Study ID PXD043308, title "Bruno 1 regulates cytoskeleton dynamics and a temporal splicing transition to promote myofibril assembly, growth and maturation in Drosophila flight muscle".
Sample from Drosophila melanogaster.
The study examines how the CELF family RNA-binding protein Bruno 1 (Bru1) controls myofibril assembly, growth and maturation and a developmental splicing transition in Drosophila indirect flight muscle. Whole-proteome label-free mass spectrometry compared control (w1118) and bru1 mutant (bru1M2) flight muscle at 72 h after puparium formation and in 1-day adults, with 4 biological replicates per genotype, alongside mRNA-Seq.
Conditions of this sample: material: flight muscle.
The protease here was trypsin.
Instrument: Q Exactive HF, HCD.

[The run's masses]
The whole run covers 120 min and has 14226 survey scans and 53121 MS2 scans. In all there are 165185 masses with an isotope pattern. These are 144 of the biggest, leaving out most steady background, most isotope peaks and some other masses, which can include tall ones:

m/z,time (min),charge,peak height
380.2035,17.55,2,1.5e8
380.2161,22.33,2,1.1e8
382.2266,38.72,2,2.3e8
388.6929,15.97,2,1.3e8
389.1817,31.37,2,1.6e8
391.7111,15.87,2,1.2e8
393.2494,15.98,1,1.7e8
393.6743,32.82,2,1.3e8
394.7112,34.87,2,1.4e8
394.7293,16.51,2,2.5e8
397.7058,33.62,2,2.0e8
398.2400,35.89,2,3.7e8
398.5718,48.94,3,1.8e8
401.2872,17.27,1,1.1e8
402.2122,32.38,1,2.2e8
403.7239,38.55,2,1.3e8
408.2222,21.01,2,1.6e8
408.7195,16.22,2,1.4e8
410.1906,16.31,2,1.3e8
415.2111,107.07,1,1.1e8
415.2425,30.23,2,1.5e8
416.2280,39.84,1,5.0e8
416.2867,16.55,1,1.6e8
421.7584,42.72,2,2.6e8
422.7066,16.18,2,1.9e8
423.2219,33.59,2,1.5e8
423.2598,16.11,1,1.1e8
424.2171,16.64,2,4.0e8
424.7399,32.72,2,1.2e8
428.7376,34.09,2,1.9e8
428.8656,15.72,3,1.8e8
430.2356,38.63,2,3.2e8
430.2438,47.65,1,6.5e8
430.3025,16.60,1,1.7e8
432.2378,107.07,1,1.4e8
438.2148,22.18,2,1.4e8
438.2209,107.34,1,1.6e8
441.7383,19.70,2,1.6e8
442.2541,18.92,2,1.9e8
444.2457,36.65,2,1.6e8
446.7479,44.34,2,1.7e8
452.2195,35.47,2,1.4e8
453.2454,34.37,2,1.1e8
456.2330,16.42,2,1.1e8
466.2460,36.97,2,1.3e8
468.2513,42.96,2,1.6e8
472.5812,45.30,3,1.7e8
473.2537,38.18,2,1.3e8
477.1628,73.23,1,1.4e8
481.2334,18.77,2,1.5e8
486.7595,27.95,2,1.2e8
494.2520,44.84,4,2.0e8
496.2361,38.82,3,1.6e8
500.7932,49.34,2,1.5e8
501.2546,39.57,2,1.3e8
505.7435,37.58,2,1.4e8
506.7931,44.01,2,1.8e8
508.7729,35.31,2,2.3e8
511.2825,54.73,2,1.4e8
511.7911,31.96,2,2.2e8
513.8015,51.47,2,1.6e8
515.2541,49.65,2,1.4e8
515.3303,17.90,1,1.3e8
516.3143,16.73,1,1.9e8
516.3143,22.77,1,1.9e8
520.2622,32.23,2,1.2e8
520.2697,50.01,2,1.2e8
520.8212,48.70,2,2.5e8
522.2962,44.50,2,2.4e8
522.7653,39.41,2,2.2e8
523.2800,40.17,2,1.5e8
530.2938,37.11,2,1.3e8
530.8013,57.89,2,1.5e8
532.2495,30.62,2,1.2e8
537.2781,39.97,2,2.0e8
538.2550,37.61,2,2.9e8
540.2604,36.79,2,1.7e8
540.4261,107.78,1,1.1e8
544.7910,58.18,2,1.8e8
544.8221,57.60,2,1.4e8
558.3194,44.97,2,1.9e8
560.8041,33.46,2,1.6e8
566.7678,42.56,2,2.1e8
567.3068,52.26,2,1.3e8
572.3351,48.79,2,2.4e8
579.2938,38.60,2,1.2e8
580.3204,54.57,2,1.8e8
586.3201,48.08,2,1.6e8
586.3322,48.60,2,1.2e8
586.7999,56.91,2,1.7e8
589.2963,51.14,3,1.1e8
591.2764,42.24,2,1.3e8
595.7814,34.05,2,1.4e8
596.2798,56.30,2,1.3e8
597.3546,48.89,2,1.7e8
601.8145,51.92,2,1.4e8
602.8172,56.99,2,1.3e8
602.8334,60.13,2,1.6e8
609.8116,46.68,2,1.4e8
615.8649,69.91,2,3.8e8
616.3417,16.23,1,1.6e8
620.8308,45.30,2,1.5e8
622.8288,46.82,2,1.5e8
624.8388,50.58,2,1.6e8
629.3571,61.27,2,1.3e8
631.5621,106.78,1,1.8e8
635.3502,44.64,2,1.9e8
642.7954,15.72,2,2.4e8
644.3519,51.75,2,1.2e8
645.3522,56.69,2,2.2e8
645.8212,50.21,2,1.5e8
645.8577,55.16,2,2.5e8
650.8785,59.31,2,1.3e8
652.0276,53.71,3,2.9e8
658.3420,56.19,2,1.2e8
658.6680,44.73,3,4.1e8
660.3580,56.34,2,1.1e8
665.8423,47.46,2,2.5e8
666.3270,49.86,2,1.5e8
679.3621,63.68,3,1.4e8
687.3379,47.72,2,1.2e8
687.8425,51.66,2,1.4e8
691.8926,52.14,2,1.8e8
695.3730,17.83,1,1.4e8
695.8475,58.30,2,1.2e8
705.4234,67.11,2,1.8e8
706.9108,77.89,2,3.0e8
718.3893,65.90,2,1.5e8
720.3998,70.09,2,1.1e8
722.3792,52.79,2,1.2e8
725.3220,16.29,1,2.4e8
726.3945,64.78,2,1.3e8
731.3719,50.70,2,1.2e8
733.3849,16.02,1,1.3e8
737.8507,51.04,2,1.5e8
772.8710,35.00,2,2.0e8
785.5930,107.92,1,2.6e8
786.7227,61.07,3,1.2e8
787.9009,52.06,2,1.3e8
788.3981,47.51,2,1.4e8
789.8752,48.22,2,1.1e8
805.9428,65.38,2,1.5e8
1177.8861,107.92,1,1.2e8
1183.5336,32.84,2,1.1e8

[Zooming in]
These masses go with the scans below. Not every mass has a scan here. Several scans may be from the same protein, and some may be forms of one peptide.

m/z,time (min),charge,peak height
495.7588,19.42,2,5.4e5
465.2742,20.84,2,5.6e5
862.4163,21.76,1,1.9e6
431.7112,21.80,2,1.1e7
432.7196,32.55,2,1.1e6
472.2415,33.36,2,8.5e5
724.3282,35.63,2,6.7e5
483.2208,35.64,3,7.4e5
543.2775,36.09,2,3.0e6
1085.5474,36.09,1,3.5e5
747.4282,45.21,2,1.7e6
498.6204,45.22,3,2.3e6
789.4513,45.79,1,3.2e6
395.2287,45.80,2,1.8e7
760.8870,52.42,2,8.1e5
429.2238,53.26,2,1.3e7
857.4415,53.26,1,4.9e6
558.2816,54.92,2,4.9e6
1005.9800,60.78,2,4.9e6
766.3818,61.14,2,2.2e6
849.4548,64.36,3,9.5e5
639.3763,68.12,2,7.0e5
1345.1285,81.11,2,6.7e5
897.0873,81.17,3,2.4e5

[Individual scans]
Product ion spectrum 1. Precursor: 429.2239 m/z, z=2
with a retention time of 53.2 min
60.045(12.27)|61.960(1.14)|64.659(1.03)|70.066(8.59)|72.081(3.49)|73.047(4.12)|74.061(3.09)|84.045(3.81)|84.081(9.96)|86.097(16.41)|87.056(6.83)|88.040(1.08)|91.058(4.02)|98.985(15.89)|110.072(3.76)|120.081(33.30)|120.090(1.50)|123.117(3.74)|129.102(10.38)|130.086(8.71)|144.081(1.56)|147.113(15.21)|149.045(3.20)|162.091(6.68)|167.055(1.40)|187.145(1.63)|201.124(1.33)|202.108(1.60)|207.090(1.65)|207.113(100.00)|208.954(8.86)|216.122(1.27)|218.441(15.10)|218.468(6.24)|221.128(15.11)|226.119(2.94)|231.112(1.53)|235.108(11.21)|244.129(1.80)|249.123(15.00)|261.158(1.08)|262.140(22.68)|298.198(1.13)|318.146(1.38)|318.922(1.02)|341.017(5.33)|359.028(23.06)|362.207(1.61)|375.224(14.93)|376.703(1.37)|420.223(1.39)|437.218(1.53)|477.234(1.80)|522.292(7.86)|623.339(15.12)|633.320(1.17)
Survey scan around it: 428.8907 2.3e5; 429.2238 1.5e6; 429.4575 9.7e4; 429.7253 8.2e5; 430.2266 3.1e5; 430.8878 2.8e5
What it could be: {"SFTFLDK": "99%"}
Source protein: Large ribosomal subunit protein eL24 (RpL24, Q9VJY6)
Fragment matches:
60.045(12.27) a1|61.960(1.14) none|64.659(1.03) none|70.066(8.59) none|72.081(3.49) none|73.047(4.12) none|74.061(3.09) imm. T|84.045(3.81) none|84.081(9.96) imm. K-NH3|86.097(16.41) imm. L/I|87.056(6.83) none|88.040(1.08) imm. D|91.058(4.02) none|98.985(15.89) none|110.072(3.76) none|120.081(33.30) imm. F|120.090(1.50) none|123.117(3.74) none|129.102(10.38) y1-H2O|130.086(8.71) y1-NH3|144.081(1.56) none|147.113(15.21) y1|149.045(3.20) none|162.091(6.68) none|167.055(1.40) none|187.145(1.63) none|201.124(1.33) none|202.108(1.60) none|207.090(1.65) none|207.113(100.00) a2|208.954(8.86) none|216.122(1.27) none|218.441(15.10) none|218.468(6.24) none|221.128(15.11) internal FT-CO|226.119(2.94) none|231.112(1.53) internal FT-H2O|235.108(11.21) b2|244.129(1.80) y2-H2O|249.123(15.00) internal FT|261.158(1.08) internal FL|262.140(22.68) y2|298.198(1.13) none|318.146(1.38) b3-H2O|318.922(1.02) none|341.017(5.33) none|359.028(23.06) none|362.207(1.61) internal TFL|375.224(14.93) y3|376.703(1.37) y6-H2O^2|420.223(1.39) parent-H2O^2|437.218(1.53) none|477.234(1.80) internal TFLD|522.292(7.86) y4|623.339(15.12) y5|633.320(1.17) none

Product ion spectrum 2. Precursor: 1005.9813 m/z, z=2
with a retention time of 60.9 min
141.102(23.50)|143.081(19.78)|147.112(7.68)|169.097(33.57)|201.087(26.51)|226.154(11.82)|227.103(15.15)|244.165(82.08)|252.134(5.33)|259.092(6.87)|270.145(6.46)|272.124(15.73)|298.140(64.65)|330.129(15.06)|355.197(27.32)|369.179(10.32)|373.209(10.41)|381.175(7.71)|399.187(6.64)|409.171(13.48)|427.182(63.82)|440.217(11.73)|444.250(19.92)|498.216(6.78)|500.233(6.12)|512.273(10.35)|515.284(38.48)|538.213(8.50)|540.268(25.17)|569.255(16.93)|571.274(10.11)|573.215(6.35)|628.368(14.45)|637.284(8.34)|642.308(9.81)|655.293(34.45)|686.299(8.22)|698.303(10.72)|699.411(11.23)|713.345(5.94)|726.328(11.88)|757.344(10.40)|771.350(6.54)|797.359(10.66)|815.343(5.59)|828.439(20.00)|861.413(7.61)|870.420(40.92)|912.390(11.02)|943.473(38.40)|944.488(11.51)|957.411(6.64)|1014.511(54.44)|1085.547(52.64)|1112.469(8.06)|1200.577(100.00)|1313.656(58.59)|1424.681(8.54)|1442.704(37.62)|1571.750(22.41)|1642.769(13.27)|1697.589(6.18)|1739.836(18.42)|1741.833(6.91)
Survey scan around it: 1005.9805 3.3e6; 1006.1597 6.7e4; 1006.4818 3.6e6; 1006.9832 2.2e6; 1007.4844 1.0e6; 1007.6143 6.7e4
What it could be: {"AAEPAEELDAADEALAAEPK": "99%"}
Source protein: Elongation factor 1-gamma (eEF1gamma, Q9NJH0)
Fragment matches:
141.102(23.50) internal PA-CO|143.081(19.78) b2|147.112(7.68) y1|169.097(33.57) internal PA|201.087(26.51) internal AE|226.154(11.82) y2-H2O|227.103(15.15) internal EP|244.165(82.08) y2|252.134(5.33) none|259.092(6.87) internal EE|270.145(6.46) none|272.124(15.73) b3|298.140(64.65) internal AEP|330.129(15.06) internal AEE|355.197(27.32) y3-H2O|369.179(10.32) b4|373.209(10.41) y3|381.175(7.71) none|399.187(6.64) none|409.171(13.48) none|427.182(63.82) internal EPAE|440.217(11.73) b5|444.250(19.92) y4|498.216(6.78) none|500.233(6.12) none|512.273(10.35) none|515.284(38.48) y5|538.213(8.50) none|540.268(25.17) internal PAEEL|569.255(16.93) b6|571.274(10.11) none|573.215(6.35) none|628.368(14.45) y6|637.284(8.34) none|642.308(9.81) none|655.293(34.45) internal PAEELD|686.299(8.22) none|698.303(10.72) b7|699.411(11.23) y7|713.345(5.94) y14-NH3^2|726.328(11.88) none|757.344(10.40) none|771.350(6.54) none|797.359(10.66) none|815.343(5.59) none|828.439(20.00) y8|861.413(7.61) y17-H2O^2|870.420(40.92) y17^2|912.390(11.02) none|943.473(38.40) y9|944.488(11.51) none|957.411(6.64) none|1014.511(54.44) y10|1085.547(52.64) y11|1112.469(8.06) none|1200.577(100.00) y12|1313.656(58.59) y13|1424.681(8.54) y14-H2O|1442.704(37.62) y14|1571.750(22.41) y15|1642.769(13.27) y16|1697.589(6.18) none|1739.836(18.42) y17|1741.833(6.91) none

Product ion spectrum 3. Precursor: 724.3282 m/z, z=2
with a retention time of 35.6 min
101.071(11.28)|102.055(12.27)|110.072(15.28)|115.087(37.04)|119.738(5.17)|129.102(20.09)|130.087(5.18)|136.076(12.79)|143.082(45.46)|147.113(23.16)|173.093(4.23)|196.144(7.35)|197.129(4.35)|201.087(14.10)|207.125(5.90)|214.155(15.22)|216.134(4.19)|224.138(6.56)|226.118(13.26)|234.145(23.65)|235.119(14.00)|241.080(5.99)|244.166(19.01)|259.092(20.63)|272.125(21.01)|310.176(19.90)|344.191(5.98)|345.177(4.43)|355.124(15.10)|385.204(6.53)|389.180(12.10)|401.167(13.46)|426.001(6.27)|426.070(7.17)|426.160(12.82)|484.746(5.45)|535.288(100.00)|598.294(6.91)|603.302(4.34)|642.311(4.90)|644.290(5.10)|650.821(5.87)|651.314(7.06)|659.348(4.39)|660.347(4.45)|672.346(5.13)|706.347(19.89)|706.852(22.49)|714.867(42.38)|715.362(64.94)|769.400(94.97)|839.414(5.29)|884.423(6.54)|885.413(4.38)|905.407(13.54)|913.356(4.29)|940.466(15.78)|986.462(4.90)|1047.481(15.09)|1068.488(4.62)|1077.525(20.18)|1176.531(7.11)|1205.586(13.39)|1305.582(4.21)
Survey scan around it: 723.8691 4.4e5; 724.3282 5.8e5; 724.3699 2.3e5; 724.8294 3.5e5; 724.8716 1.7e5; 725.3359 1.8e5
What it could be: {"AAEEYDPHPQYK": "99%"}
Source protein: Ccp84Ad (Ccp84Ad, O97061)
Fragment matches:
101.071(11.28) imm. Q|102.055(12.27) imm. E|110.072(15.28) imm. H|115.087(37.04) a2|119.738(5.17) none|129.102(20.09) y1-H2O|130.087(5.18) y1-NH3|136.076(12.79) imm. Y|143.082(45.46) b2|147.113(23.16) y1|173.093(4.23) internal AE-CO|196.144(7.35) none|197.129(4.35) none|201.087(14.10) internal AE|207.125(5.90) internal PH-CO|214.155(15.22) none|216.134(4.19) none|224.138(6.56) none|226.118(13.26) internal PQ|234.145(23.65) none|235.119(14.00) internal PH|241.080(5.99) internal EE-H2O|244.166(19.01) none|259.092(20.63) internal EE|272.125(21.01) b3|310.176(19.90) y2|344.191(5.98) none|345.177(4.43) none|355.124(15.10) none|385.204(6.53) y6^2|389.180(12.10) internal PQY|401.167(13.46) b4|426.001(6.27) none|426.070(7.17) none|426.160(12.82) none|484.746(5.45) none|535.288(100.00) y4|598.294(6.91) none|603.302(4.34) none|642.311(4.90) none|644.290(5.10) y10-H2O^2|650.821(5.87) none|651.314(7.06) none|659.348(4.39) none|660.347(4.45) none|672.346(5.13) y5|706.347(19.89) none|706.852(22.49) none|714.867(42.38) none|715.362(64.94) none|769.400(94.97) y6|839.414(5.29) none|884.423(6.54) y7|885.413(4.38) none|905.407(13.54) none|913.356(4.29) none|940.466(15.78) none|986.462(4.90) none|1047.481(15.09) y8|1068.488(4.62) none|1077.525(20.18) none|1176.531(7.11) y9|1205.586(13.39) none|1305.582(4.21) y10

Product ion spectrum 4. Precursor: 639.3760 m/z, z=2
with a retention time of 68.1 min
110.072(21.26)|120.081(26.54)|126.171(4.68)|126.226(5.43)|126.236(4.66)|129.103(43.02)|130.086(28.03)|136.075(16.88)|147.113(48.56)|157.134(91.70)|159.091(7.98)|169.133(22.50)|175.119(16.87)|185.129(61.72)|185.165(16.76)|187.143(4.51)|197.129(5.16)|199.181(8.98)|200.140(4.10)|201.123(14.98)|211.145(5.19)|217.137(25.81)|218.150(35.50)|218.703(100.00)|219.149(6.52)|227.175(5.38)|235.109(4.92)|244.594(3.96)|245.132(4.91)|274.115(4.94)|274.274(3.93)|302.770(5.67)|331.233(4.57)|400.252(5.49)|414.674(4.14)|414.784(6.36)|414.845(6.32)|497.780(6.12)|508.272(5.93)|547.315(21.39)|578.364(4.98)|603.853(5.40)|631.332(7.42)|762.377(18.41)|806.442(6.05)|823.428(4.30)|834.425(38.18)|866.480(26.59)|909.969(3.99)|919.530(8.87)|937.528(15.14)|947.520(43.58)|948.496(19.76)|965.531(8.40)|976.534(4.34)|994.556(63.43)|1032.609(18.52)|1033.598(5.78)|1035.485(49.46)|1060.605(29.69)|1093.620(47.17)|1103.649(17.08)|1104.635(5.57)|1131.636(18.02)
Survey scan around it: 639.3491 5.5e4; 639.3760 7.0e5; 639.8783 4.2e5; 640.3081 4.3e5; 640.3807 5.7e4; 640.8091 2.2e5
What it could be: {"AIVGASLAEILAK plus a sodium ion in place of a proton (+21.982 Da), site not determined": "90%"}
Source protein: Large ribosomal subunit protein eL24 (RpL24, Q9VJY6)
Fragment matches:
110.072(21.26) none|120.081(26.54) none|126.171(4.68) none|126.226(5.43) none|126.236(4.66) none|129.103(43.02) y1-H2O|130.086(28.03) y1-NH3|136.075(16.88) none|147.113(48.56) y1|157.134(91.70) a2|159.091(7.98) none|169.133(22.50) none|175.119(16.87) none|185.129(61.72) b2|185.165(16.76) none|187.143(4.51) none|197.129(5.16) none|199.181(8.98) internal IL-CO|200.140(4.10) y2-H2O|201.123(14.98) y2-NH3|211.145(5.19) none|217.137(25.81) none|218.150(35.50) y2|218.703(100.00) none|219.149(6.52) none|227.175(5.38) internal IL|235.109(4.92) none|244.594(3.96) none|245.132(4.91) none|274.115(4.94) none|274.274(3.93) none|302.770(5.67) none|331.233(4.57) y3|400.252(5.49) none|414.674(4.14) none|414.784(6.36) none|414.845(6.32) none|497.780(6.12) y10^2|508.272(5.93) none|547.315(21.39) y11^2|578.364(4.98) none|603.853(5.40) y12^2|631.332(7.42) none|762.377(18.41) none|806.442(6.05) a9|823.428(4.30) none|834.425(38.18) b9|866.480(26.59) y8|909.969(3.99) none|919.530(8.87) y9-H2O|937.528(15.14) y9|947.520(43.58) b10|948.496(19.76) none|965.531(8.40) none|976.534(4.34) y10-H2O|994.556(63.43) y10|1032.609(18.52) a11|1033.598(5.78) none|1035.485(49.46) none|1060.605(29.69) b11|1093.620(47.17) y11|1103.649(17.08) a12|1104.635(5.57) none|1131.636(18.02) b12

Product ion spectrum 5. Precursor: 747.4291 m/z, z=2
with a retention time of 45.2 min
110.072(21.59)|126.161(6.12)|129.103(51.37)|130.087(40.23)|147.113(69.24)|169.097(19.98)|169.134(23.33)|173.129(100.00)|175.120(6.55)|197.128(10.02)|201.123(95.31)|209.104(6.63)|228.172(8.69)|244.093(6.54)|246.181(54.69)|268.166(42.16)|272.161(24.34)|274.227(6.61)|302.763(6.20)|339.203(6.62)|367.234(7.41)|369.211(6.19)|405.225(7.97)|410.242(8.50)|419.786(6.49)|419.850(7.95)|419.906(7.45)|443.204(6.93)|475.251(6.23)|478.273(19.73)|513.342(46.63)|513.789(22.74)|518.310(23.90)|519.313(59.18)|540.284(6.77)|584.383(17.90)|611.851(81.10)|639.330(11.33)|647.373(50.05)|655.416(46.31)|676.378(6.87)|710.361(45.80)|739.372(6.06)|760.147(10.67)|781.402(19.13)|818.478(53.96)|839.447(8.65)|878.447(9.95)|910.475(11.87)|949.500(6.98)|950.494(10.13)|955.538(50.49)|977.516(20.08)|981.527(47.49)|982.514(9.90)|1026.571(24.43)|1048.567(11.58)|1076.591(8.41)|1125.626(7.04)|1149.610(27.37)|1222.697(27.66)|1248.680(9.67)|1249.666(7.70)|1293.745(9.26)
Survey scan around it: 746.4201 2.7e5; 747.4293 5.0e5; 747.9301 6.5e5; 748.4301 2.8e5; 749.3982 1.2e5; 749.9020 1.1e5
What it could be: {"TVAPVAHYAAPAVVK": "99%"}
Source protein: Ccp84Ad (Ccp84Ad, O97061)
Fragment matches:
110.072(21.59) imm. H|126.161(6.12) none|129.103(51.37) y1-H2O|130.087(40.23) y1-NH3|147.113(69.24) y1|169.097(19.98) internal AP|169.134(23.33) internal PV-CO|173.129(100.00) a2|175.120(6.55) none|197.128(10.02) internal PV|201.123(95.31) b2|209.104(6.63) internal AH|228.172(8.69) y2-H2O|244.093(6.54) none|246.181(54.69) y2|268.166(42.16) internal VAP|272.161(24.34) b3|274.227(6.61) none|302.763(6.20) none|339.203(6.62) internal APVA|367.234(7.41) internal VAPV|369.211(6.19) b4|405.225(7.97) internal PVAH|410.242(8.50) none|419.786(6.49) none|419.850(7.95) none|419.906(7.45) none|443.204(6.93) internal AHYA|475.251(6.23) none|478.273(19.73) y9^2|513.342(46.63) y5|513.789(22.74) y10^2|518.310(23.90) none|519.313(59.18) none|540.284(6.77) none|584.383(17.90) y6|611.851(81.10) y12^2|639.330(11.33) internal PVAHYA|647.373(50.05) y13^2|655.416(46.31) y7|676.378(6.87) b7|710.361(45.80) none|739.372(6.06) none|760.147(10.67) none|781.402(19.13) none|818.478(53.96) y8|839.447(8.65) b8|878.447(9.95) none|910.475(11.87) b9|949.500(6.98) none|950.494(10.13) none|955.538(50.49) y9|977.516(20.08) none|981.527(47.49) b10|982.514(9.90) none|1026.571(24.43) y10|1048.567(11.58) none|1076.591(8.41) none|1125.626(7.04) y11|1149.610(27.37) b12|1222.697(27.66) y12|1248.680(9.67) b13|1249.666(7.70) none|1293.745(9.26) y13

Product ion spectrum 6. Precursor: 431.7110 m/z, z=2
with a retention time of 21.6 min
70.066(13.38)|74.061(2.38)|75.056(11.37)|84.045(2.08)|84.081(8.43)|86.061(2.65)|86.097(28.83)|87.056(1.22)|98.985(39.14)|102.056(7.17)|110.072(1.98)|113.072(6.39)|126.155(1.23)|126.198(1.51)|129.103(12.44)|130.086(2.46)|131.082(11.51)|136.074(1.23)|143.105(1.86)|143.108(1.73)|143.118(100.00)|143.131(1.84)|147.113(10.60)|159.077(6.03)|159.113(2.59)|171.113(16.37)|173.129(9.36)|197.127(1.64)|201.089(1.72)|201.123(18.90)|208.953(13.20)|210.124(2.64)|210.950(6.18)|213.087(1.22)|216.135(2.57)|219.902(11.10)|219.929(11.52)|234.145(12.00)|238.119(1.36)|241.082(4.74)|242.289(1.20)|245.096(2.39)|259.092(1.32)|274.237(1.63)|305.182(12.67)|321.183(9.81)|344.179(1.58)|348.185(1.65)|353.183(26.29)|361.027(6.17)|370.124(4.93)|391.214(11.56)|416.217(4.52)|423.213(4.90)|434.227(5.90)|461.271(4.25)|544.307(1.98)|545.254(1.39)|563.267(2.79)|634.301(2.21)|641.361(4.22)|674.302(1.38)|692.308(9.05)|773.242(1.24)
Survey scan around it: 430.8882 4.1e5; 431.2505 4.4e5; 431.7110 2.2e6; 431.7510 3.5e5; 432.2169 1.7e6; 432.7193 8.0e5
What it could be: {"GIEEEASK": "99%"}
Source protein: Large ribosomal subunit protein eL24 (RpL24, Q9VJY6)
Fragment matches:
70.066(13.38) none|74.061(2.38) none|75.056(11.37) none|84.045(2.08) imm. E-H2O|84.081(8.43) imm. K-NH3|86.061(2.65) none|86.097(28.83) imm. L/I|87.056(1.22) none|98.985(39.14) none|102.056(7.17) imm. E|110.072(1.98) none|113.072(6.39) none|126.155(1.23) none|126.198(1.51) none|129.103(12.44) y1-H2O|130.086(2.46) y1-NH3|131.082(11.51) internal AS-CO|136.074(1.23) none|143.105(1.86) none|143.108(1.73) none|143.118(100.00) a2|143.131(1.84) none|147.113(10.60) y1|159.077(6.03) internal AS|159.113(2.59) none|171.113(16.37) b2|173.129(9.36) none|197.127(1.64) none|201.089(1.72) internal EA|201.123(18.90) none|208.953(13.20) none|210.124(2.64) none|210.950(6.18) none|213.087(1.22) none|216.135(2.57) y2-H2O|219.902(11.10) none|219.929(11.52) none|234.145(12.00) y2|238.119(1.36) none|241.082(4.74) internal EE-H2O|242.289(1.20) none|245.096(2.39) none|259.092(1.32) internal EE|274.237(1.63) none|305.182(12.67) y3|321.183(9.81) none|344.179(1.58) none|348.185(1.65) none|353.183(26.29) none|361.027(6.17) none|370.124(4.93) none|391.214(11.56) none|416.217(4.52) y4-H2O|423.213(4.90) none|434.227(5.90) y4|461.271(4.25) none|544.307(1.98) none|545.254(1.39) y5-H2O|563.267(2.79) y5|634.301(2.21) none|641.361(4.22) none|674.302(1.38) y6-H2O|692.308(9.05) y6|773.242(1.24) none

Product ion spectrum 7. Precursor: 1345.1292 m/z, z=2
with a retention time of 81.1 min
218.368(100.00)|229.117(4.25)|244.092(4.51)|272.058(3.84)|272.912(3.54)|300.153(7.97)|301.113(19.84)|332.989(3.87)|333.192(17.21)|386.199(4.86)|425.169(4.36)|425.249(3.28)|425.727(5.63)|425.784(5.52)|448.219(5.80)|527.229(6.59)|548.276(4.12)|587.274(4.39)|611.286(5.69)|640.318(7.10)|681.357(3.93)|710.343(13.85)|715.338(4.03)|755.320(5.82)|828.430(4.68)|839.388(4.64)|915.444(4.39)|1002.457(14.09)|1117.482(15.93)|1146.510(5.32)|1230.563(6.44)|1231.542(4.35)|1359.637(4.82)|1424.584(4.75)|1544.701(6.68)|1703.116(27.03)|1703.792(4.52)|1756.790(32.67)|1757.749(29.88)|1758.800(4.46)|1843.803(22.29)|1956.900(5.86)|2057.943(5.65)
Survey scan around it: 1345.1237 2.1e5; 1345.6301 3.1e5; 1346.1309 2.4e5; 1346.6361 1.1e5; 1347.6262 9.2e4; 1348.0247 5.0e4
What it could be: {"GQDLAFTLSPDWQIDYEVYDWK": "99%"}
Source protein: Elongation factor 1-gamma (eEF1gamma, Q9NJH0)
Fragment matches:
218.368(100.00) none|229.117(4.25) internal DL|244.092(4.51) internal QD|272.058(3.84) none|272.912(3.54) none|300.153(7.97) internal DLA|301.113(19.84) b3|332.989(3.87) none|333.192(17.21) y2|386.199(4.86) none|425.169(4.36) none|425.249(3.28) none|425.727(5.63) none|425.784(5.52) none|448.219(5.80) y3|527.229(6.59) none|548.276(4.12) none|587.274(4.39) none|611.286(5.69) y4|640.318(7.10) none|681.357(3.93) none|710.343(13.85) y5|715.338(4.03) b7-H2O|755.320(5.82) none|828.430(4.68) b8-H2O|839.388(4.64) y6|915.444(4.39) b9-H2O|1002.457(14.09) y7|1117.482(15.93) y8|1146.510(5.32) none|1230.563(6.44) y9|1231.542(4.35) none|1359.637(4.82) none|1424.584(4.75) none|1544.701(6.68) y11|1703.116(27.03) none|1703.792(4.52) none|1756.790(32.67) y13|1757.749(29.88) none|1758.800(4.46) none|1843.803(22.29) y14|1956.900(5.86) y15|2057.943(5.65) y16

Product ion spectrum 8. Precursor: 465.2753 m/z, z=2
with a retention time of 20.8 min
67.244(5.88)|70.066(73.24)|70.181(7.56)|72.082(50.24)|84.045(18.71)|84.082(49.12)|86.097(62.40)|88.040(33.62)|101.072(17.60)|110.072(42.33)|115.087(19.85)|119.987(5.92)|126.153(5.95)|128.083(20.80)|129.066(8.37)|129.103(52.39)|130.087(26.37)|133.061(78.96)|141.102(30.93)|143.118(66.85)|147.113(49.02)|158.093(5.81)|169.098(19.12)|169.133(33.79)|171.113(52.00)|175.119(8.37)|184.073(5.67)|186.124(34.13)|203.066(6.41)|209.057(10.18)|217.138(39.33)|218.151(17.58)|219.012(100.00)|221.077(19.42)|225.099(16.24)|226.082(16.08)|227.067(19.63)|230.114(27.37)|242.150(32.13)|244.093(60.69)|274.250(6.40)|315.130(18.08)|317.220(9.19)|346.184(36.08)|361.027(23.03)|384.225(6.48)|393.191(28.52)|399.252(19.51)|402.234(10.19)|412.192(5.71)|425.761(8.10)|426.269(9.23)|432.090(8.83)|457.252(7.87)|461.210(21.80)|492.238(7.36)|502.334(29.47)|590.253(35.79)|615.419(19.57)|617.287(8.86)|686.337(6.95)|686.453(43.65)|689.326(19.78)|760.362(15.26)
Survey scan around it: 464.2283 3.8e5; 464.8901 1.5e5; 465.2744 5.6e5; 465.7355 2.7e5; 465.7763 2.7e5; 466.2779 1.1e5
What it could be: {"DQAIK(cam)VAK": "90%"}
Source protein: Large ribosomal subunit protein eL24 (RpL24, Q9VJY6)
Fragment matches:
67.244(5.88) none|70.066(73.24) none|70.181(7.56) none|72.082(50.24) imm. V|84.045(18.71) imm. Q-NH3|84.082(49.12) imm. K-NH3|86.097(62.40) imm. L/I|88.040(33.62) a1|101.072(17.60) imm. Q|110.072(42.33) none|115.087(19.85) none|119.987(5.92) none|126.153(5.95) none|128.083(20.80) none|129.066(8.37) none|129.103(52.39) y1-H2O|130.087(26.37) y1-NH3|133.061(78.96) none|141.102(30.93) none|143.118(66.85) none|147.113(49.02) y1|158.093(5.81) none|169.098(19.12) none|169.133(33.79) none|171.113(52.00) none|175.119(8.37) none|184.073(5.67) none|186.124(34.13) none|203.066(6.41) none|209.057(10.18) none|217.138(39.33) none|218.151(17.58) y2|219.012(100.00) none|221.077(19.42) none|225.099(16.24) none|226.082(16.08) b2-H2O|227.067(19.63) b2-NH3|230.114(27.37) none|242.150(32.13) none|244.093(60.69) b2|274.250(6.40) none|315.130(18.08) b3|317.220(9.19) y3|346.184(36.08) none|361.027(23.03) none|384.225(6.48) none|393.191(28.52) none|399.252(19.51) y7-NH3^2|402.234(10.19) none|412.192(5.71) none|425.761(8.10) none|426.269(9.23) none|432.090(8.83) none|457.252(7.87) none|461.210(21.80) none|492.238(7.36) none|502.334(29.47) y4|590.253(35.79) none|615.419(19.57) y5|617.287(8.86) none|686.337(6.95) none|686.453(43.65) y6|689.326(19.78) none|760.362(15.26) none

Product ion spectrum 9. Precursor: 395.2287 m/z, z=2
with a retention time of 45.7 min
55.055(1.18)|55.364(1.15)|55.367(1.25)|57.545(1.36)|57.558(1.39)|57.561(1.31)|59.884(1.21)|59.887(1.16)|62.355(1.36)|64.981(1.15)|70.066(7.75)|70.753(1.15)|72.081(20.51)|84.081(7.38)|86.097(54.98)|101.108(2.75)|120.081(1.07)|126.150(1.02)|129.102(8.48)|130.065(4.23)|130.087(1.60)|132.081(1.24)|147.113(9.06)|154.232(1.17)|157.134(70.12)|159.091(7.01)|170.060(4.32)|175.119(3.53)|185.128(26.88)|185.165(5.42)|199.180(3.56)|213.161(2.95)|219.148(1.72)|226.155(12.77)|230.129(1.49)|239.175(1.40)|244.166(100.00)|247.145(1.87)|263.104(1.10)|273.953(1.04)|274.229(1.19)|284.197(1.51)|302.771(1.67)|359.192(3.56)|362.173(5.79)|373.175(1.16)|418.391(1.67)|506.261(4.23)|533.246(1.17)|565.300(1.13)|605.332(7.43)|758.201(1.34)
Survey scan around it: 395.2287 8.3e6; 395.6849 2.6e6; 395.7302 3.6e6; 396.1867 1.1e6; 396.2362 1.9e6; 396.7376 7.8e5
What it could be: {"ALVFDPK": "99%"}
Source protein: Elongation factor 1-gamma (eEF1gamma, Q9NJH0)
Fragment matches:
55.055(1.18) none|55.364(1.15) none|55.367(1.25) none|57.545(1.36) none|57.558(1.39) none|57.561(1.31) none|59.884(1.21) none|59.887(1.16) none|62.355(1.36) none|64.981(1.15) none|70.066(7.75) imm. P|70.753(1.15) none|72.081(20.51) imm. V|84.081(7.38) imm. K-NH3|86.097(54.98) imm. L/I|101.108(2.75) imm. K|120.081(1.07) imm. F|126.150(1.02) none|129.102(8.48) y1-H2O|130.065(4.23) none|130.087(1.60) y1-NH3|132.081(1.24) none|147.113(9.06) y1|154.232(1.17) none|157.134(70.12) a2|159.091(7.01) none|170.060(4.32) none|175.119(3.53) none|185.128(26.88) b2|185.165(5.42) internal LV-CO|199.180(3.56) none|213.161(2.95) internal LV|219.148(1.72) internal VF-CO|226.155(12.77) y2-H2O|230.129(1.49) none|239.175(1.40) none|244.166(100.00) y2|247.145(1.87) internal VF|263.104(1.10) internal FD|273.953(1.04) none|274.229(1.19) none|284.197(1.51) b3|302.771(1.67) none|359.192(3.56) y3|362.173(5.79) internal VFD|373.175(1.16) none|418.391(1.67) none|506.261(4.23) y4|533.246(1.17) none|565.300(1.13) none|605.332(7.43) y5|758.201(1.34) none

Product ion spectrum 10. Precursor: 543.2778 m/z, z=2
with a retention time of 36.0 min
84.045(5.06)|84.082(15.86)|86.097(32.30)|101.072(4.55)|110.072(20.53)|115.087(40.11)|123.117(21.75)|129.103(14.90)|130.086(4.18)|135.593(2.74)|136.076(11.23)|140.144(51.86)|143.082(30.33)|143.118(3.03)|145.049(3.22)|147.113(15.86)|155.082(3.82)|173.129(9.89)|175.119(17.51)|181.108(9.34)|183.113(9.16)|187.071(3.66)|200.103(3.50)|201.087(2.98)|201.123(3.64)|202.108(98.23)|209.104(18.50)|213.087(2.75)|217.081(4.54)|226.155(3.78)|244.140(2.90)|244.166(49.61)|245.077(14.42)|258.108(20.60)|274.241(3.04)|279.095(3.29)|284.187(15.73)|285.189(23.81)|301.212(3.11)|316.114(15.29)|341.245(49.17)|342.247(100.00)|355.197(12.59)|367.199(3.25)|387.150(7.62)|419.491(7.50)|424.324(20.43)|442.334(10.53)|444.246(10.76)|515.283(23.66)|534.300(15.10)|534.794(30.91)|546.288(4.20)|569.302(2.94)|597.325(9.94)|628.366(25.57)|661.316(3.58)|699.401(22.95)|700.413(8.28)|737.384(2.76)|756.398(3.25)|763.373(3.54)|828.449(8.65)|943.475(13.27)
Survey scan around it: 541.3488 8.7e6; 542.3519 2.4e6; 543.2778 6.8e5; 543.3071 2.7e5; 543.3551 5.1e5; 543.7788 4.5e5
Relative to scan 2, the neutral mass is about 925.41 Da lighter. The peaks in common include scan 2's y1, y2, y4, y5, y6, y7, y8 and y9.
What it could be: {"AADEALAAEPK": "99%"}
Source protein: Elongation factor 1-gamma (eEF1gamma, Q9NJH0)
Fragment matches:
84.045(5.06) imm. E-H2O|84.082(15.86) imm. K-NH3|86.097(32.30) imm. L/I|101.072(4.55) none|110.072(20.53) none|115.087(40.11) a2|123.117(21.75) none|129.103(14.90) y1-H2O|130.086(4.18) y1-NH3|135.593(2.74) none|136.076(11.23) none|140.144(51.86) none|143.082(30.33) b2|143.118(3.03) none|145.049(3.22) none|147.113(15.86) y1|155.082(3.82) none|173.129(9.89) none|175.119(17.51) none|181.108(9.34) none|183.113(9.16) none|187.071(3.66) none|200.103(3.50) none|201.087(2.98) none|201.123(3.64) none|202.108(98.23) none|209.104(18.50) none|213.087(2.75) none|217.081(4.54) none|226.155(3.78) y2-H2O|244.140(2.90) none|244.166(49.61) y2|245.077(14.42) none|258.108(20.60) b3|274.241(3.04) none|279.095(3.29) none|284.187(15.73) none|285.189(23.81) none|301.212(3.11) none|316.114(15.29) internal ADE|341.245(49.17) none|342.247(100.00) none|355.197(12.59) y3-H2O|367.199(3.25) none|387.150(7.62) b4|419.491(7.50) none|424.324(20.43) none|442.334(10.53) none|444.246(10.76) y4|515.283(23.66) y5|534.300(15.10) none|534.794(30.91) none|546.288(4.20) none|569.302(2.94) none|597.325(9.94) none|628.366(25.57) y6|661.316(3.58) none|699.401(22.95) y7|700.413(8.28) none|737.384(2.76) none|756.398(3.25) none|763.373(3.54) none|828.449(8.65) y8|943.475(13.27) y9

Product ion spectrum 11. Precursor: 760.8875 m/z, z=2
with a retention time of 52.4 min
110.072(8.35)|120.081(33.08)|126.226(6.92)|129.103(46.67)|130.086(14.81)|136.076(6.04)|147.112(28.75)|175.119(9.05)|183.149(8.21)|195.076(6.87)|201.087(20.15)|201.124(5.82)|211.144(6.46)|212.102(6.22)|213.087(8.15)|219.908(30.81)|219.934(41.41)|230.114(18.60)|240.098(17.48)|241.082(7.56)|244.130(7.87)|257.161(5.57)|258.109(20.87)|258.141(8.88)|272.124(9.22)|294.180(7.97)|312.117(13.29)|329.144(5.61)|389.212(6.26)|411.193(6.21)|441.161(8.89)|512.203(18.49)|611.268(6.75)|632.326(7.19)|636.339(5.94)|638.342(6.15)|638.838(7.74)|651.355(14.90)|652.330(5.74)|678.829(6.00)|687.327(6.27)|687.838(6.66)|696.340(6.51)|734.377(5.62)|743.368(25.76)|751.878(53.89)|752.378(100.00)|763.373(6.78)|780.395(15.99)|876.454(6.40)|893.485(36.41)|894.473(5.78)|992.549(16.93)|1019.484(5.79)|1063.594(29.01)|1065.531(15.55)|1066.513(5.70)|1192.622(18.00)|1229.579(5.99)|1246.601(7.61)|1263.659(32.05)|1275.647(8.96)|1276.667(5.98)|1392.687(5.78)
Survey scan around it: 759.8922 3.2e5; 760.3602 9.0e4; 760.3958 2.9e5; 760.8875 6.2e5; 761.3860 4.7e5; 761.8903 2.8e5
What it could be: none found

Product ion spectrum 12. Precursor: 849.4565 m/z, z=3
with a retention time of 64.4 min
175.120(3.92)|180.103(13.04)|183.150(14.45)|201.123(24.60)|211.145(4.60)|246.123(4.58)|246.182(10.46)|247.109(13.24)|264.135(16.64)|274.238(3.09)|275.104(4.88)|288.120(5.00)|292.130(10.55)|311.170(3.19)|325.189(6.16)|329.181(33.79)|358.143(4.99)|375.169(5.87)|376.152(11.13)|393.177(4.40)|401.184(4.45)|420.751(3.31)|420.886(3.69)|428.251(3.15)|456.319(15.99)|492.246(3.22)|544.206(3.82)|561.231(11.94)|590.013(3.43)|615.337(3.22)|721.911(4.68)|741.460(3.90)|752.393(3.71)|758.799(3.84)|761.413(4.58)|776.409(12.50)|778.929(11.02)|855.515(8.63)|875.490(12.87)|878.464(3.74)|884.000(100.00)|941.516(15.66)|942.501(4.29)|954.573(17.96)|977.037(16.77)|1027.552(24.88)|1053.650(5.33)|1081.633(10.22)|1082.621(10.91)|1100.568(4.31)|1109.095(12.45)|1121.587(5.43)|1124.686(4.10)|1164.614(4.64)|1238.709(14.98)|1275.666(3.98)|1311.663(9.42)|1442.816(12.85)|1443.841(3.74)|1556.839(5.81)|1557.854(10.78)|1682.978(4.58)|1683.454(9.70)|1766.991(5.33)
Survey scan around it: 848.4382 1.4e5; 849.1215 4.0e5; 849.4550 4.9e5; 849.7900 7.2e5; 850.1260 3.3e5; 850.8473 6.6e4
What it could be: {"TVQYTADPINGFNAVVNREPLVK at M+1": "99%"}
Source protein: Ccp84Ad (Ccp84Ad, O97061)
Fragment matches:
175.120(3.92) none|180.103(13.04) none|183.150(14.45) internal PI-CO|201.123(24.60) b2|211.145(4.60) internal PI|246.123(4.58) none|246.182(10.46) y2|247.109(13.24) none|264.135(16.64) internal QY-CO|274.238(3.09) none|275.104(4.88) none|288.120(5.00) internal TAD|292.130(10.55) internal QY|311.170(3.19) b3-H2O|325.189(6.16) internal PIN|329.181(33.79) b3|358.143(4.99) none|375.169(5.87) internal QYT-H2O|376.152(11.13) none|393.177(4.40) internal QYT|401.184(4.45) none|420.751(3.31) none|420.886(3.69) none|428.251(3.15) y7^2|456.319(15.99) y4|492.246(3.22) b4|544.206(3.82) none|561.231(11.94) none|590.013(3.43) none|615.337(3.22) none|721.911(4.68) y13^2|741.460(3.90) y6|752.393(3.71) none|758.799(3.84) none|761.413(4.58) none|776.409(12.50) none|778.929(11.02) y14^2|855.515(8.63) y7|875.490(12.87) y16-NH3^2|878.464(3.74) none|884.000(100.00) y16^2|941.516(15.66) y17^2|942.501(4.29) none|954.573(17.96) y8|977.037(16.77) y18^2|1027.552(24.88) y19^2|1053.650(5.33) y9|1081.633(10.22) none|1082.621(10.91) none|1100.568(4.31) y20-NH3^2|1109.095(12.45) y20^2|1121.587(5.43) none|1124.686(4.10) y10|1164.614(4.64) y21-NH3^2|1238.709(14.98) y11|1275.666(3.98) none|1311.663(9.42) none|1442.816(12.85) y13|1443.841(3.74) none|1556.839(5.81) y14|1557.854(10.78) y14 13C|1682.978(4.58) none|1683.454(9.70) none|1766.991(5.33) y16

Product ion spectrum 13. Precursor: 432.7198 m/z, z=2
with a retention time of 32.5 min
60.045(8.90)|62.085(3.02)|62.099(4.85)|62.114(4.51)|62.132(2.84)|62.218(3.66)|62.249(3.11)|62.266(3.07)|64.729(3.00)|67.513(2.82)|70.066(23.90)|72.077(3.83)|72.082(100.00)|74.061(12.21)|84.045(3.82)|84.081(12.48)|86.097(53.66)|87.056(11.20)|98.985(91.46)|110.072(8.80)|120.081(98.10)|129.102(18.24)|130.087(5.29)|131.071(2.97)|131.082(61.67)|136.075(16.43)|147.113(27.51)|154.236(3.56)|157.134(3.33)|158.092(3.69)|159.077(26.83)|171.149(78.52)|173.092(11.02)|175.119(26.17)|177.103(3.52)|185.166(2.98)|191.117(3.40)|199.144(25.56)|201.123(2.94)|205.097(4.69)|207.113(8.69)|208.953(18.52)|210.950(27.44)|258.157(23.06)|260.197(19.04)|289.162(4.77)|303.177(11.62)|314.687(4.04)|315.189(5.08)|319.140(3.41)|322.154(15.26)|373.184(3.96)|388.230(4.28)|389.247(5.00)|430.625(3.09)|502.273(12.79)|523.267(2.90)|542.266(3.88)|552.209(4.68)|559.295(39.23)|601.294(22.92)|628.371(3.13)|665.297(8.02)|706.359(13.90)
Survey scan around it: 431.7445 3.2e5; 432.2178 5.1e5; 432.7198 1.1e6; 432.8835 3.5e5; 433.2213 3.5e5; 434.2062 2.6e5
What it could be: {"SAFGNVNR": "99%"}
Source protein: Elongation factor 1-gamma (eEF1gamma, Q9NJH0)
Fragment matches:
60.045(8.90) a1|62.085(3.02) none|62.099(4.85) none|62.114(4.51) none|62.132(2.84) none|62.218(3.66) none|62.249(3.11) none|62.266(3.07) none|64.729(3.00) none|67.513(2.82) none|70.066(23.90) none|72.077(3.83) none|72.082(100.00) imm. V|74.061(12.21) none|84.045(3.82) none|84.081(12.48) none|86.097(53.66) none|87.056(11.20) imm. N|98.985(91.46) none|110.072(8.80) none|120.081(98.10) imm. F|129.102(18.24) none|130.087(5.29) none|131.071(2.97) none|131.082(61.67) a2|136.075(16.43) none|147.113(27.51) none|154.236(3.56) none|157.134(3.33) none|158.092(3.69) y1-NH3|159.077(26.83) b2|171.149(78.52) none|173.092(11.02) none|175.119(26.17) y1|177.103(3.52) none|185.166(2.98) none|191.117(3.40) none|199.144(25.56) none|201.123(2.94) none|205.097(4.69) none|207.113(8.69) none|208.953(18.52) none|210.950(27.44) none|258.157(23.06) none|260.197(19.04) none|289.162(4.77) y2|303.177(11.62) none|314.687(4.04) none|315.189(5.08) none|319.140(3.41) internal FGN|322.154(15.26) none|373.184(3.96) none|388.230(4.28) y3|389.247(5.00) none|430.625(3.09) none|502.273(12.79) y4|523.267(2.90) none|542.266(3.88) y5-NH3|552.209(4.68) none|559.295(39.23) y5|601.294(22.92) none|628.371(3.13) none|665.297(8.02) none|706.359(13.90) y6

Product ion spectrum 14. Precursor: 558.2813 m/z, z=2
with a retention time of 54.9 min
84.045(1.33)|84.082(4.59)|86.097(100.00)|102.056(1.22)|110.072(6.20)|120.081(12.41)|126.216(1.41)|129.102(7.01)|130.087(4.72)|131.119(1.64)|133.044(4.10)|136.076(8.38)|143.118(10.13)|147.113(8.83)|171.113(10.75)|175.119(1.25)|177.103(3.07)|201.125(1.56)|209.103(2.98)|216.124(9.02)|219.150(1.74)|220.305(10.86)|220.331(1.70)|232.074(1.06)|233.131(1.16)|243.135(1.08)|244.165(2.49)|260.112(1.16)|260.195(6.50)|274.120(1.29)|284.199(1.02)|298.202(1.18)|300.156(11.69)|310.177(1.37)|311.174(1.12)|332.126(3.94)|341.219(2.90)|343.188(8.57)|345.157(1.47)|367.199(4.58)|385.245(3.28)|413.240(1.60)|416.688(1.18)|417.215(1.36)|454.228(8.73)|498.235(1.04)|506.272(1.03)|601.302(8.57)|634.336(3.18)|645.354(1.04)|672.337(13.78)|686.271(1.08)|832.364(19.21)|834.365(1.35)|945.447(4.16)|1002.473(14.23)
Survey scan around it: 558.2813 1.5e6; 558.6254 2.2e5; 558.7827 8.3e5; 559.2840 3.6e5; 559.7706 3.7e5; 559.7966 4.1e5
What it could be: {"IGLC(cam)AFSGYK": "99%"}
Source protein: Large ribosomal subunit protein eL24 (RpL24, Q9VJY6)
Fragment matches:
84.045(1.33) none|84.082(4.59) imm. K-NH3|86.097(100.00) imm. L/I|102.056(1.22) none|110.072(6.20) none|120.081(12.41) imm. F|126.216(1.41) none|129.102(7.01) y1-H2O|130.087(4.72) y1-NH3|131.119(1.64) none|133.044(4.10) imm. C(cam)|136.076(8.38) imm. Y|143.118(10.13) a2|147.113(8.83) y1|171.113(10.75) b2|175.119(1.25) none|177.103(3.07) none|201.125(1.56) none|209.103(2.98) none|216.124(9.02) none|219.150(1.74) none|220.305(10.86) none|220.331(1.70) none|232.074(1.06) internal C(cam)A|233.131(1.16) none|243.135(1.08) none|244.165(2.49) none|260.112(1.16) none|260.195(6.50) none|274.120(1.29) none|284.199(1.02) b3|298.202(1.18) none|300.156(11.69) none|310.177(1.37) y2|311.174(1.12) none|332.126(3.94) none|341.219(2.90) none|343.188(8.57) none|345.157(1.47) none|367.199(4.58) y3|385.245(3.28) none|413.240(1.60) none|416.688(1.18) y7^2|417.215(1.36) none|454.228(8.73) y4|498.235(1.04) none|506.272(1.03) none|601.302(8.57) y5|634.336(3.18) none|645.354(1.04) none|672.337(13.78) y6|686.271(1.08) none|832.364(19.21) y7|834.365(1.35) none|945.447(4.16) y8|1002.473(14.23) y9

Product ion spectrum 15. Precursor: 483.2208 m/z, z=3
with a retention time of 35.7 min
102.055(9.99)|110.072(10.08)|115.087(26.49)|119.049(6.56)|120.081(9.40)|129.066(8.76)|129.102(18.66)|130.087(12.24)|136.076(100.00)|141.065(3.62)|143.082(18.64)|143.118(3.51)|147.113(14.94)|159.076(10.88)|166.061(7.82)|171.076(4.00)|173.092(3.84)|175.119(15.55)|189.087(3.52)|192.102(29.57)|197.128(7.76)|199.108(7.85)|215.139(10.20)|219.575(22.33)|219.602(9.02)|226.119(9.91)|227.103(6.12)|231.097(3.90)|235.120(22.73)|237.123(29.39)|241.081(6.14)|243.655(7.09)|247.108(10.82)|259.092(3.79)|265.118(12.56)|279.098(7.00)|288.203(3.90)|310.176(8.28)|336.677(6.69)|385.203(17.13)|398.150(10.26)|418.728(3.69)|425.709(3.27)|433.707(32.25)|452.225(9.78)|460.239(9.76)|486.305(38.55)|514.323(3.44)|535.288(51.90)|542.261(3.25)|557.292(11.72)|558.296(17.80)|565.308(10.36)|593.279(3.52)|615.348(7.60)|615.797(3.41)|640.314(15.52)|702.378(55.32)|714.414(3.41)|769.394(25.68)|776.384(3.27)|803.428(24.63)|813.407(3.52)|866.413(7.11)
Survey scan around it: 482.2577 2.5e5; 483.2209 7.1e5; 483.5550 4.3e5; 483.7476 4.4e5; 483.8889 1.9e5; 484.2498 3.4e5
Same neutral mass as scan 3, in a different charge state and at about the same time. Shared peaks include scan 3's b2, y1, y2, y4, y6 and y6^2.
What it could be: {"AAEEYDPHPQYK": "99%"}
Source protein: Ccp84Ad (Ccp84Ad, O97061)
Fragment matches:
102.055(9.99) imm. E|110.072(10.08) imm. H|115.087(26.49) a2|119.049(6.56) none|120.081(9.40) none|129.066(8.76) none|129.102(18.66) y1-H2O|130.087(12.24) y1-NH3|136.076(100.00) imm. Y|141.065(3.62) none|143.082(18.64) b2|143.118(3.51) none|147.113(14.94) y1|159.076(10.88) none|166.061(7.82) none|171.076(4.00) none|173.092(3.84) none|175.119(15.55) none|189.087(3.52) none|192.102(29.57) none|197.128(7.76) none|199.108(7.85) none|215.139(10.20) none|219.575(22.33) none|219.602(9.02) none|226.119(9.91) none|227.103(6.12) none|231.097(3.90) none|235.120(22.73) none|237.123(29.39) none|241.081(6.14) none|243.655(7.09) none|247.108(10.82) none|259.092(3.79) none|265.118(12.56) none|279.098(7.00) none|288.203(3.90) none|310.176(8.28) y2|336.677(6.69) y5^2|385.203(17.13) y6^2|398.150(10.26) none|418.728(3.69) none|425.709(3.27) none|433.707(32.25) y7-H2O^2|452.225(9.78) none|460.239(9.76) none|486.305(38.55) none|514.323(3.44) none|535.288(51.90) y4|542.261(3.25) none|557.292(11.72) none|558.296(17.80) none|565.308(10.36) none|593.279(3.52) none|615.348(7.60) none|615.797(3.41) none|640.314(15.52) none|702.378(55.32) none|714.414(3.41) none|769.394(25.68) y6|776.384(3.27) none|803.428(24.63) none|813.407(3.52) none|866.413(7.11) y7-H2O
Looks chimeric with: YTSEPTLR [z=2] - 175.119 is y1, 265.118 is b2, 288.203 is y2, 486.305 is y4, 615.348 is y5, 702.378 is y6, 803.428 is y7

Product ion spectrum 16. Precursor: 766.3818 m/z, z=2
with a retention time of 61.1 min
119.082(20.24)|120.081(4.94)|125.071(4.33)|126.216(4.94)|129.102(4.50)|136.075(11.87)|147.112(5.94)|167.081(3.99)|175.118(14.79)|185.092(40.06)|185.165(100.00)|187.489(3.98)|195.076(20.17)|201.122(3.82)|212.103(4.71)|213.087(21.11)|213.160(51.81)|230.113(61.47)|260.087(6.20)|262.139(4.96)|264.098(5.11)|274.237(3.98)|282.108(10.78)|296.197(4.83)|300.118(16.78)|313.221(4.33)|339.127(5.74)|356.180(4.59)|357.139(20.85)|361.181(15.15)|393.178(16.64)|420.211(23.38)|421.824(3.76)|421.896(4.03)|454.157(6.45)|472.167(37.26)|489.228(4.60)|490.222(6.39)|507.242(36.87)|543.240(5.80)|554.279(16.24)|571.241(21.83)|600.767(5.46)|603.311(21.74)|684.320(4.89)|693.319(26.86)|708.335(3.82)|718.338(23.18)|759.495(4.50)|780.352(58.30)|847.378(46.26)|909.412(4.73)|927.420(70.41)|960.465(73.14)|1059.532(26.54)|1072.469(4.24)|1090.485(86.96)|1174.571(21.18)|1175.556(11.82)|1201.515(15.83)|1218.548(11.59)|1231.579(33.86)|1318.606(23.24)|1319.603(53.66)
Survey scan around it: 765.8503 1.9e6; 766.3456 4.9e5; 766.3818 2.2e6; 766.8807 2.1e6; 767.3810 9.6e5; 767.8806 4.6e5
What it could be: {"LVTQYFSWSGTDK": "90%"}
Source protein: Elongation factor 1-gamma (eEF1gamma, Q9NJH0)
Fragment matches:
119.082(20.24) none|120.081(4.94) imm. F|125.071(4.33) none|126.216(4.94) none|129.102(4.50) y1-H2O|136.075(11.87) imm. Y|147.112(5.94) y1|167.081(3.99) none|175.118(14.79) none|185.092(40.06) none|185.165(100.00) a2|187.489(3.98) none|195.076(20.17) none|201.122(3.82) internal VT|212.103(4.71) internal TQ-H2O|213.087(21.11) none|213.160(51.81) b2|230.113(61.47) internal TQ|260.087(6.20) none|262.139(4.96) y2|264.098(5.11) none|274.237(3.98) none|282.108(10.78) none|296.197(4.83) b3-H2O|300.118(16.78) none|313.221(4.33) none|339.127(5.74) none|356.180(4.59) none|357.139(20.85) none|361.181(15.15) none|393.178(16.64) internal TQY|420.211(23.38) y4|421.824(3.76) none|421.896(4.03) none|454.157(6.45) none|472.167(37.26) none|489.228(4.60) y5-H2O|490.222(6.39) y5-NH3|507.242(36.87) y5|543.240(5.80) none|554.279(16.24) none|571.241(21.83) none|600.767(5.46) y10-H2O^2|603.311(21.74) none|684.320(4.89) none|693.319(26.86) y6|708.335(3.82) none|718.338(23.18) none|759.495(4.50) none|780.352(58.30) y7|847.378(46.26) none|909.412(4.73) y8-H2O|927.420(70.41) y8|960.465(73.14) none|1059.532(26.54) none|1072.469(4.24) y9-H2O|1090.485(86.96) y9|1174.571(21.18) none|1175.556(11.82) none|1201.515(15.83) y10-NH3|1218.548(11.59) y10|1231.579(33.86) none|1318.606(23.24) none|1319.603(53.66) y11
Looks chimeric with: DPSGDVIEDLEGER [z=2] - 175.118 is y1, 213.087 is b2, 300.118 is b3, 357.139 is b4, 361.181 is y3, 472.167 is b5, 603.311 is y5, 684.320 is b7, 718.338 is y6, 847.378 is y7, 960.465 is y8, 1059.532 is y9, 1231.579 is y11, 1318.606 is y12

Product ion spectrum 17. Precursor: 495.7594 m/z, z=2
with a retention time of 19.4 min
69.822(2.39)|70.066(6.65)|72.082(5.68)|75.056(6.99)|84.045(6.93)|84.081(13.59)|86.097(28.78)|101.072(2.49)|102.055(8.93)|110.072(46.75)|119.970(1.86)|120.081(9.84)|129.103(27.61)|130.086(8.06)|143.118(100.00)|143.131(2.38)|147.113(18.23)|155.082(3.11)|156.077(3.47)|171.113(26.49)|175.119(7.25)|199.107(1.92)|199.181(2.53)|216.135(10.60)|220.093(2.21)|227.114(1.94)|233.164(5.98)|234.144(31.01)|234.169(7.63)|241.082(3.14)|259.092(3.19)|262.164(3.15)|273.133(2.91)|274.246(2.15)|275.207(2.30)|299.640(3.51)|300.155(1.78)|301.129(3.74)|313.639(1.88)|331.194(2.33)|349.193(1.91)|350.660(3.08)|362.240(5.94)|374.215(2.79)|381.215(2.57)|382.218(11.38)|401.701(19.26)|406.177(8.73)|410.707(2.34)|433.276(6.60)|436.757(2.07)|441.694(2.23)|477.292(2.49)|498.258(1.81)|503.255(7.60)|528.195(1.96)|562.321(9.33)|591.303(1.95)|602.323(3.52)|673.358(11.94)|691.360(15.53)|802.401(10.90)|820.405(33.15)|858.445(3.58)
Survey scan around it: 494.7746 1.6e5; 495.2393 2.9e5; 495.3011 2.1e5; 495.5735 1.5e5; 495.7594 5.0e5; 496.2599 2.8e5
Relative to scan 6, this peptide measures about 128.10 Da heavier. Recurring here: scan 6's b2 and y1. Moved by the same mass: scan 6's y2 to 362.240 (y3 here), y3 to 433.276 (y4 here), y4 to 562.321 (y5 here), y5 to 691.360 (y6 here), y6 to 820.405 (y7 here).
What it could be: {"GIEEEASKK": "99%"}
Source protein: Large ribosomal subunit protein eL24 (RpL24, Q9VJY6)
Fragment matches:
69.822(2.39) none|70.066(6.65) none|72.082(5.68) none|75.056(6.99) none|84.045(6.93) imm. E-H2O|84.081(13.59) imm. K-NH3|86.097(28.78) imm. L/I|101.072(2.49) none|102.055(8.93) imm. E|110.072(46.75) none|119.970(1.86) none|120.081(9.84) none|129.103(27.61) y1-H2O|130.086(8.06) y1-NH3|143.118(100.00) a2|143.131(2.38) none|147.113(18.23) y1|155.082(3.11) none|156.077(3.47) none|171.113(26.49) b2|175.119(7.25) none|199.107(1.92) none|199.181(2.53) none|216.135(10.60) internal SK|220.093(2.21) none|227.114(1.94) none|233.164(5.98) none|234.144(31.01) none|234.169(7.63) none|241.082(3.14) internal EE-H2O|259.092(3.19) internal EE|262.164(3.15) none|273.133(2.91) none|274.246(2.15) none|275.207(2.30) y2|299.640(3.51) none|300.155(1.78) b3|301.129(3.74) none|313.639(1.88) none|331.194(2.33) none|349.193(1.91) none|350.660(3.08) none|362.240(5.94) y3|374.215(2.79) none|381.215(2.57) none|382.218(11.38) none|401.701(19.26) y7-H2O^2|406.177(8.73) none|410.707(2.34) y7^2|433.276(6.60) y4|436.757(2.07) none|441.694(2.23) none|477.292(2.49) none|498.258(1.81) none|503.255(7.60) none|528.195(1.96) none|562.321(9.33) y5|591.303(1.95) none|602.323(3.52) none|673.358(11.94) y6-H2O|691.360(15.53) y6|802.401(10.90) y7-H2O|820.405(33.15) y7|858.445(3.58) none

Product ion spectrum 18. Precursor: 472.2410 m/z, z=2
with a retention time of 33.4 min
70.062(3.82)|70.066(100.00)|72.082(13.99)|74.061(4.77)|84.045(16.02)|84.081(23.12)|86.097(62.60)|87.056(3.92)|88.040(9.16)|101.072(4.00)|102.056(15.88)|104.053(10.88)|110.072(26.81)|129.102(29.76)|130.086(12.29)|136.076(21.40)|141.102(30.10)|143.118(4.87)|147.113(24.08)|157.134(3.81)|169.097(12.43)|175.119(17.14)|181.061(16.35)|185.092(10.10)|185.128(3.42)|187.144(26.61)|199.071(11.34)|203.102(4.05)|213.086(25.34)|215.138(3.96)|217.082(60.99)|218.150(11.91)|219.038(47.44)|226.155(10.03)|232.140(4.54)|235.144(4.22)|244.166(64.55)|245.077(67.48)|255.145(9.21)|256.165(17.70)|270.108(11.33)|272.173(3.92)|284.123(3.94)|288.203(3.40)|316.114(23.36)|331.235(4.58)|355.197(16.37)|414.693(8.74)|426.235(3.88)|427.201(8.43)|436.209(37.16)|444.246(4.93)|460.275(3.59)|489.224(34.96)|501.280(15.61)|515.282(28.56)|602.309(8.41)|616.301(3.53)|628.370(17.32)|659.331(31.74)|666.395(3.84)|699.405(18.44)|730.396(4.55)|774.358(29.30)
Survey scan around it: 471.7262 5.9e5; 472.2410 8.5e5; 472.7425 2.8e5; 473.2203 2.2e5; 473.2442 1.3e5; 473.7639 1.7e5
Compared with scan 10, the neutral mass is about 142.07 Da lighter. The peaks in common include that scan's y1, y2, y4, y5, y6 and y7. Moved by the same mass: scan 10's b4 to 245.077 (b2 here).
What it could be: {"DEALAAEPK": "99%"}
Source protein: Elongation factor 1-gamma (eEF1gamma, Q9NJH0)
Fragment matches:
70.062(3.82) none|70.066(100.00) imm. P|72.082(13.99) none|74.061(4.77) none|84.045(16.02) imm. E-H2O|84.081(23.12) imm. K-NH3|86.097(62.60) imm. L/I|87.056(3.92) none|88.040(9.16) a1|101.072(4.00) none|102.056(15.88) imm. E|104.053(10.88) none|110.072(26.81) none|129.102(29.76) y1-H2O|130.086(12.29) y1-NH3|136.076(21.40) none|141.102(30.10) none|143.118(4.87) none|147.113(24.08) y1|157.134(3.81) internal AL-CO|169.097(12.43) none|175.119(17.14) none|181.061(16.35) none|185.092(10.10) none|185.128(3.42) internal AL|187.144(26.61) none|199.071(11.34) none|203.102(4.05) none|213.086(25.34) none|215.138(3.96) none|217.082(60.99) a2|218.150(11.91) none|219.038(47.44) none|226.155(10.03) y2-H2O|232.140(4.54) none|235.144(4.22) none|244.166(64.55) y2|245.077(67.48) b2|255.145(9.21) none|256.165(17.70) internal ALA|270.108(11.33) none|272.173(3.92) none|284.123(3.94) none|288.203(3.40) none|316.114(23.36) b3|331.235(4.58) none|355.197(16.37) y3-H2O|414.693(8.74) none|426.235(3.88) y4-H2O|427.201(8.43) none|436.209(37.16) none|444.246(4.93) y4|460.275(3.59) none|489.224(34.96) none|501.280(15.61) none|515.282(28.56) y5|602.309(8.41) none|616.301(3.53) none|628.370(17.32) y6|659.331(31.74) none|666.395(3.84) none|699.405(18.44) y7|730.396(4.55) none|774.358(29.30) none

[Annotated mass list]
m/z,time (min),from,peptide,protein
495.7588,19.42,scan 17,GIEEEASKK,RpL24
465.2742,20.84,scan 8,DQAIK(cam)VAK,RpL24
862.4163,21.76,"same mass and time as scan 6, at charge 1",GIEEEASK,RpL24
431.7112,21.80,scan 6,GIEEEASK,RpL24
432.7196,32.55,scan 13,SAFGNVNR,eEF1gamma
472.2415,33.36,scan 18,DEALAAEPK,eEF1gamma
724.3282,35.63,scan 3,AAEEYDPHPQYK,Ccp84Ad
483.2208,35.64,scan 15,AAEEYDPHPQYK,Ccp84Ad
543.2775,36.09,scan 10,AADEALAAEPK,eEF1gamma
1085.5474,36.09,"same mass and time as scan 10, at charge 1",AADEALAAEPK,eEF1gamma
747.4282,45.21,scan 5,TVAPVAHYAAPAVVK,Ccp84Ad
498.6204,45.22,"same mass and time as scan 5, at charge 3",TVAPVAHYAAPAVVK,Ccp84Ad
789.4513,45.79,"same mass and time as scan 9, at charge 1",ALVFDPK,eEF1gamma
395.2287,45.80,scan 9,ALVFDPK,eEF1gamma
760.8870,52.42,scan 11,unassigned,-
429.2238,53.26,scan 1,SFTFLDK,RpL24
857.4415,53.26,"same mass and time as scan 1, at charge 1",SFTFLDK,RpL24
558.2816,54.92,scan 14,IGLC(cam)AFSGYK,RpL24
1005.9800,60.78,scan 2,AAEPAEELDAADEALAAEPK,eEF1gamma
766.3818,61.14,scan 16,LVTQYFSWSGTDK,eEF1gamma
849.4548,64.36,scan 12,TVQYTADPINGFNAVVNREPLVK at M+1,Ccp84Ad
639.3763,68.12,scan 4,AIVGASLAEILAK with a sodium ion in place of a proton (+21.982 Da) (unlocalised),RpL24
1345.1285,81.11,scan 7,GQDLAFTLSPDWQIDYEVYDWK,eEF1gamma
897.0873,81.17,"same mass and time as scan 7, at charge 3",GQDLAFTLSPDWQIDYEVYDWK,eEF1gamma

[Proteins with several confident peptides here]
- Scans 1, 4, 6, 8, 14 and 17: 6 peptides of Large ribosomal subunit protein eL24 (RpL24, Q9VJY6). These scans cover residues 3-12, 28-34, 62-70, 81-93 and 106-113 of its 155 residues.
- Scans 2, 7, 9, 10, 13, 16 and 18: 7 peptides of Elongation factor 1-gamma (eEF1gamma, Q9NJH0). These scans cover residues 178-185, 209-215, 252-271, 374-395 and 407-419 of its 431 residues.
- Scans 3, 5, 12 and 15: 3 peptides of Ccp84Ad (Ccp84Ad, O97061). These scans cover residues 52-63, 103-125 and 159-173 of its 199 residues.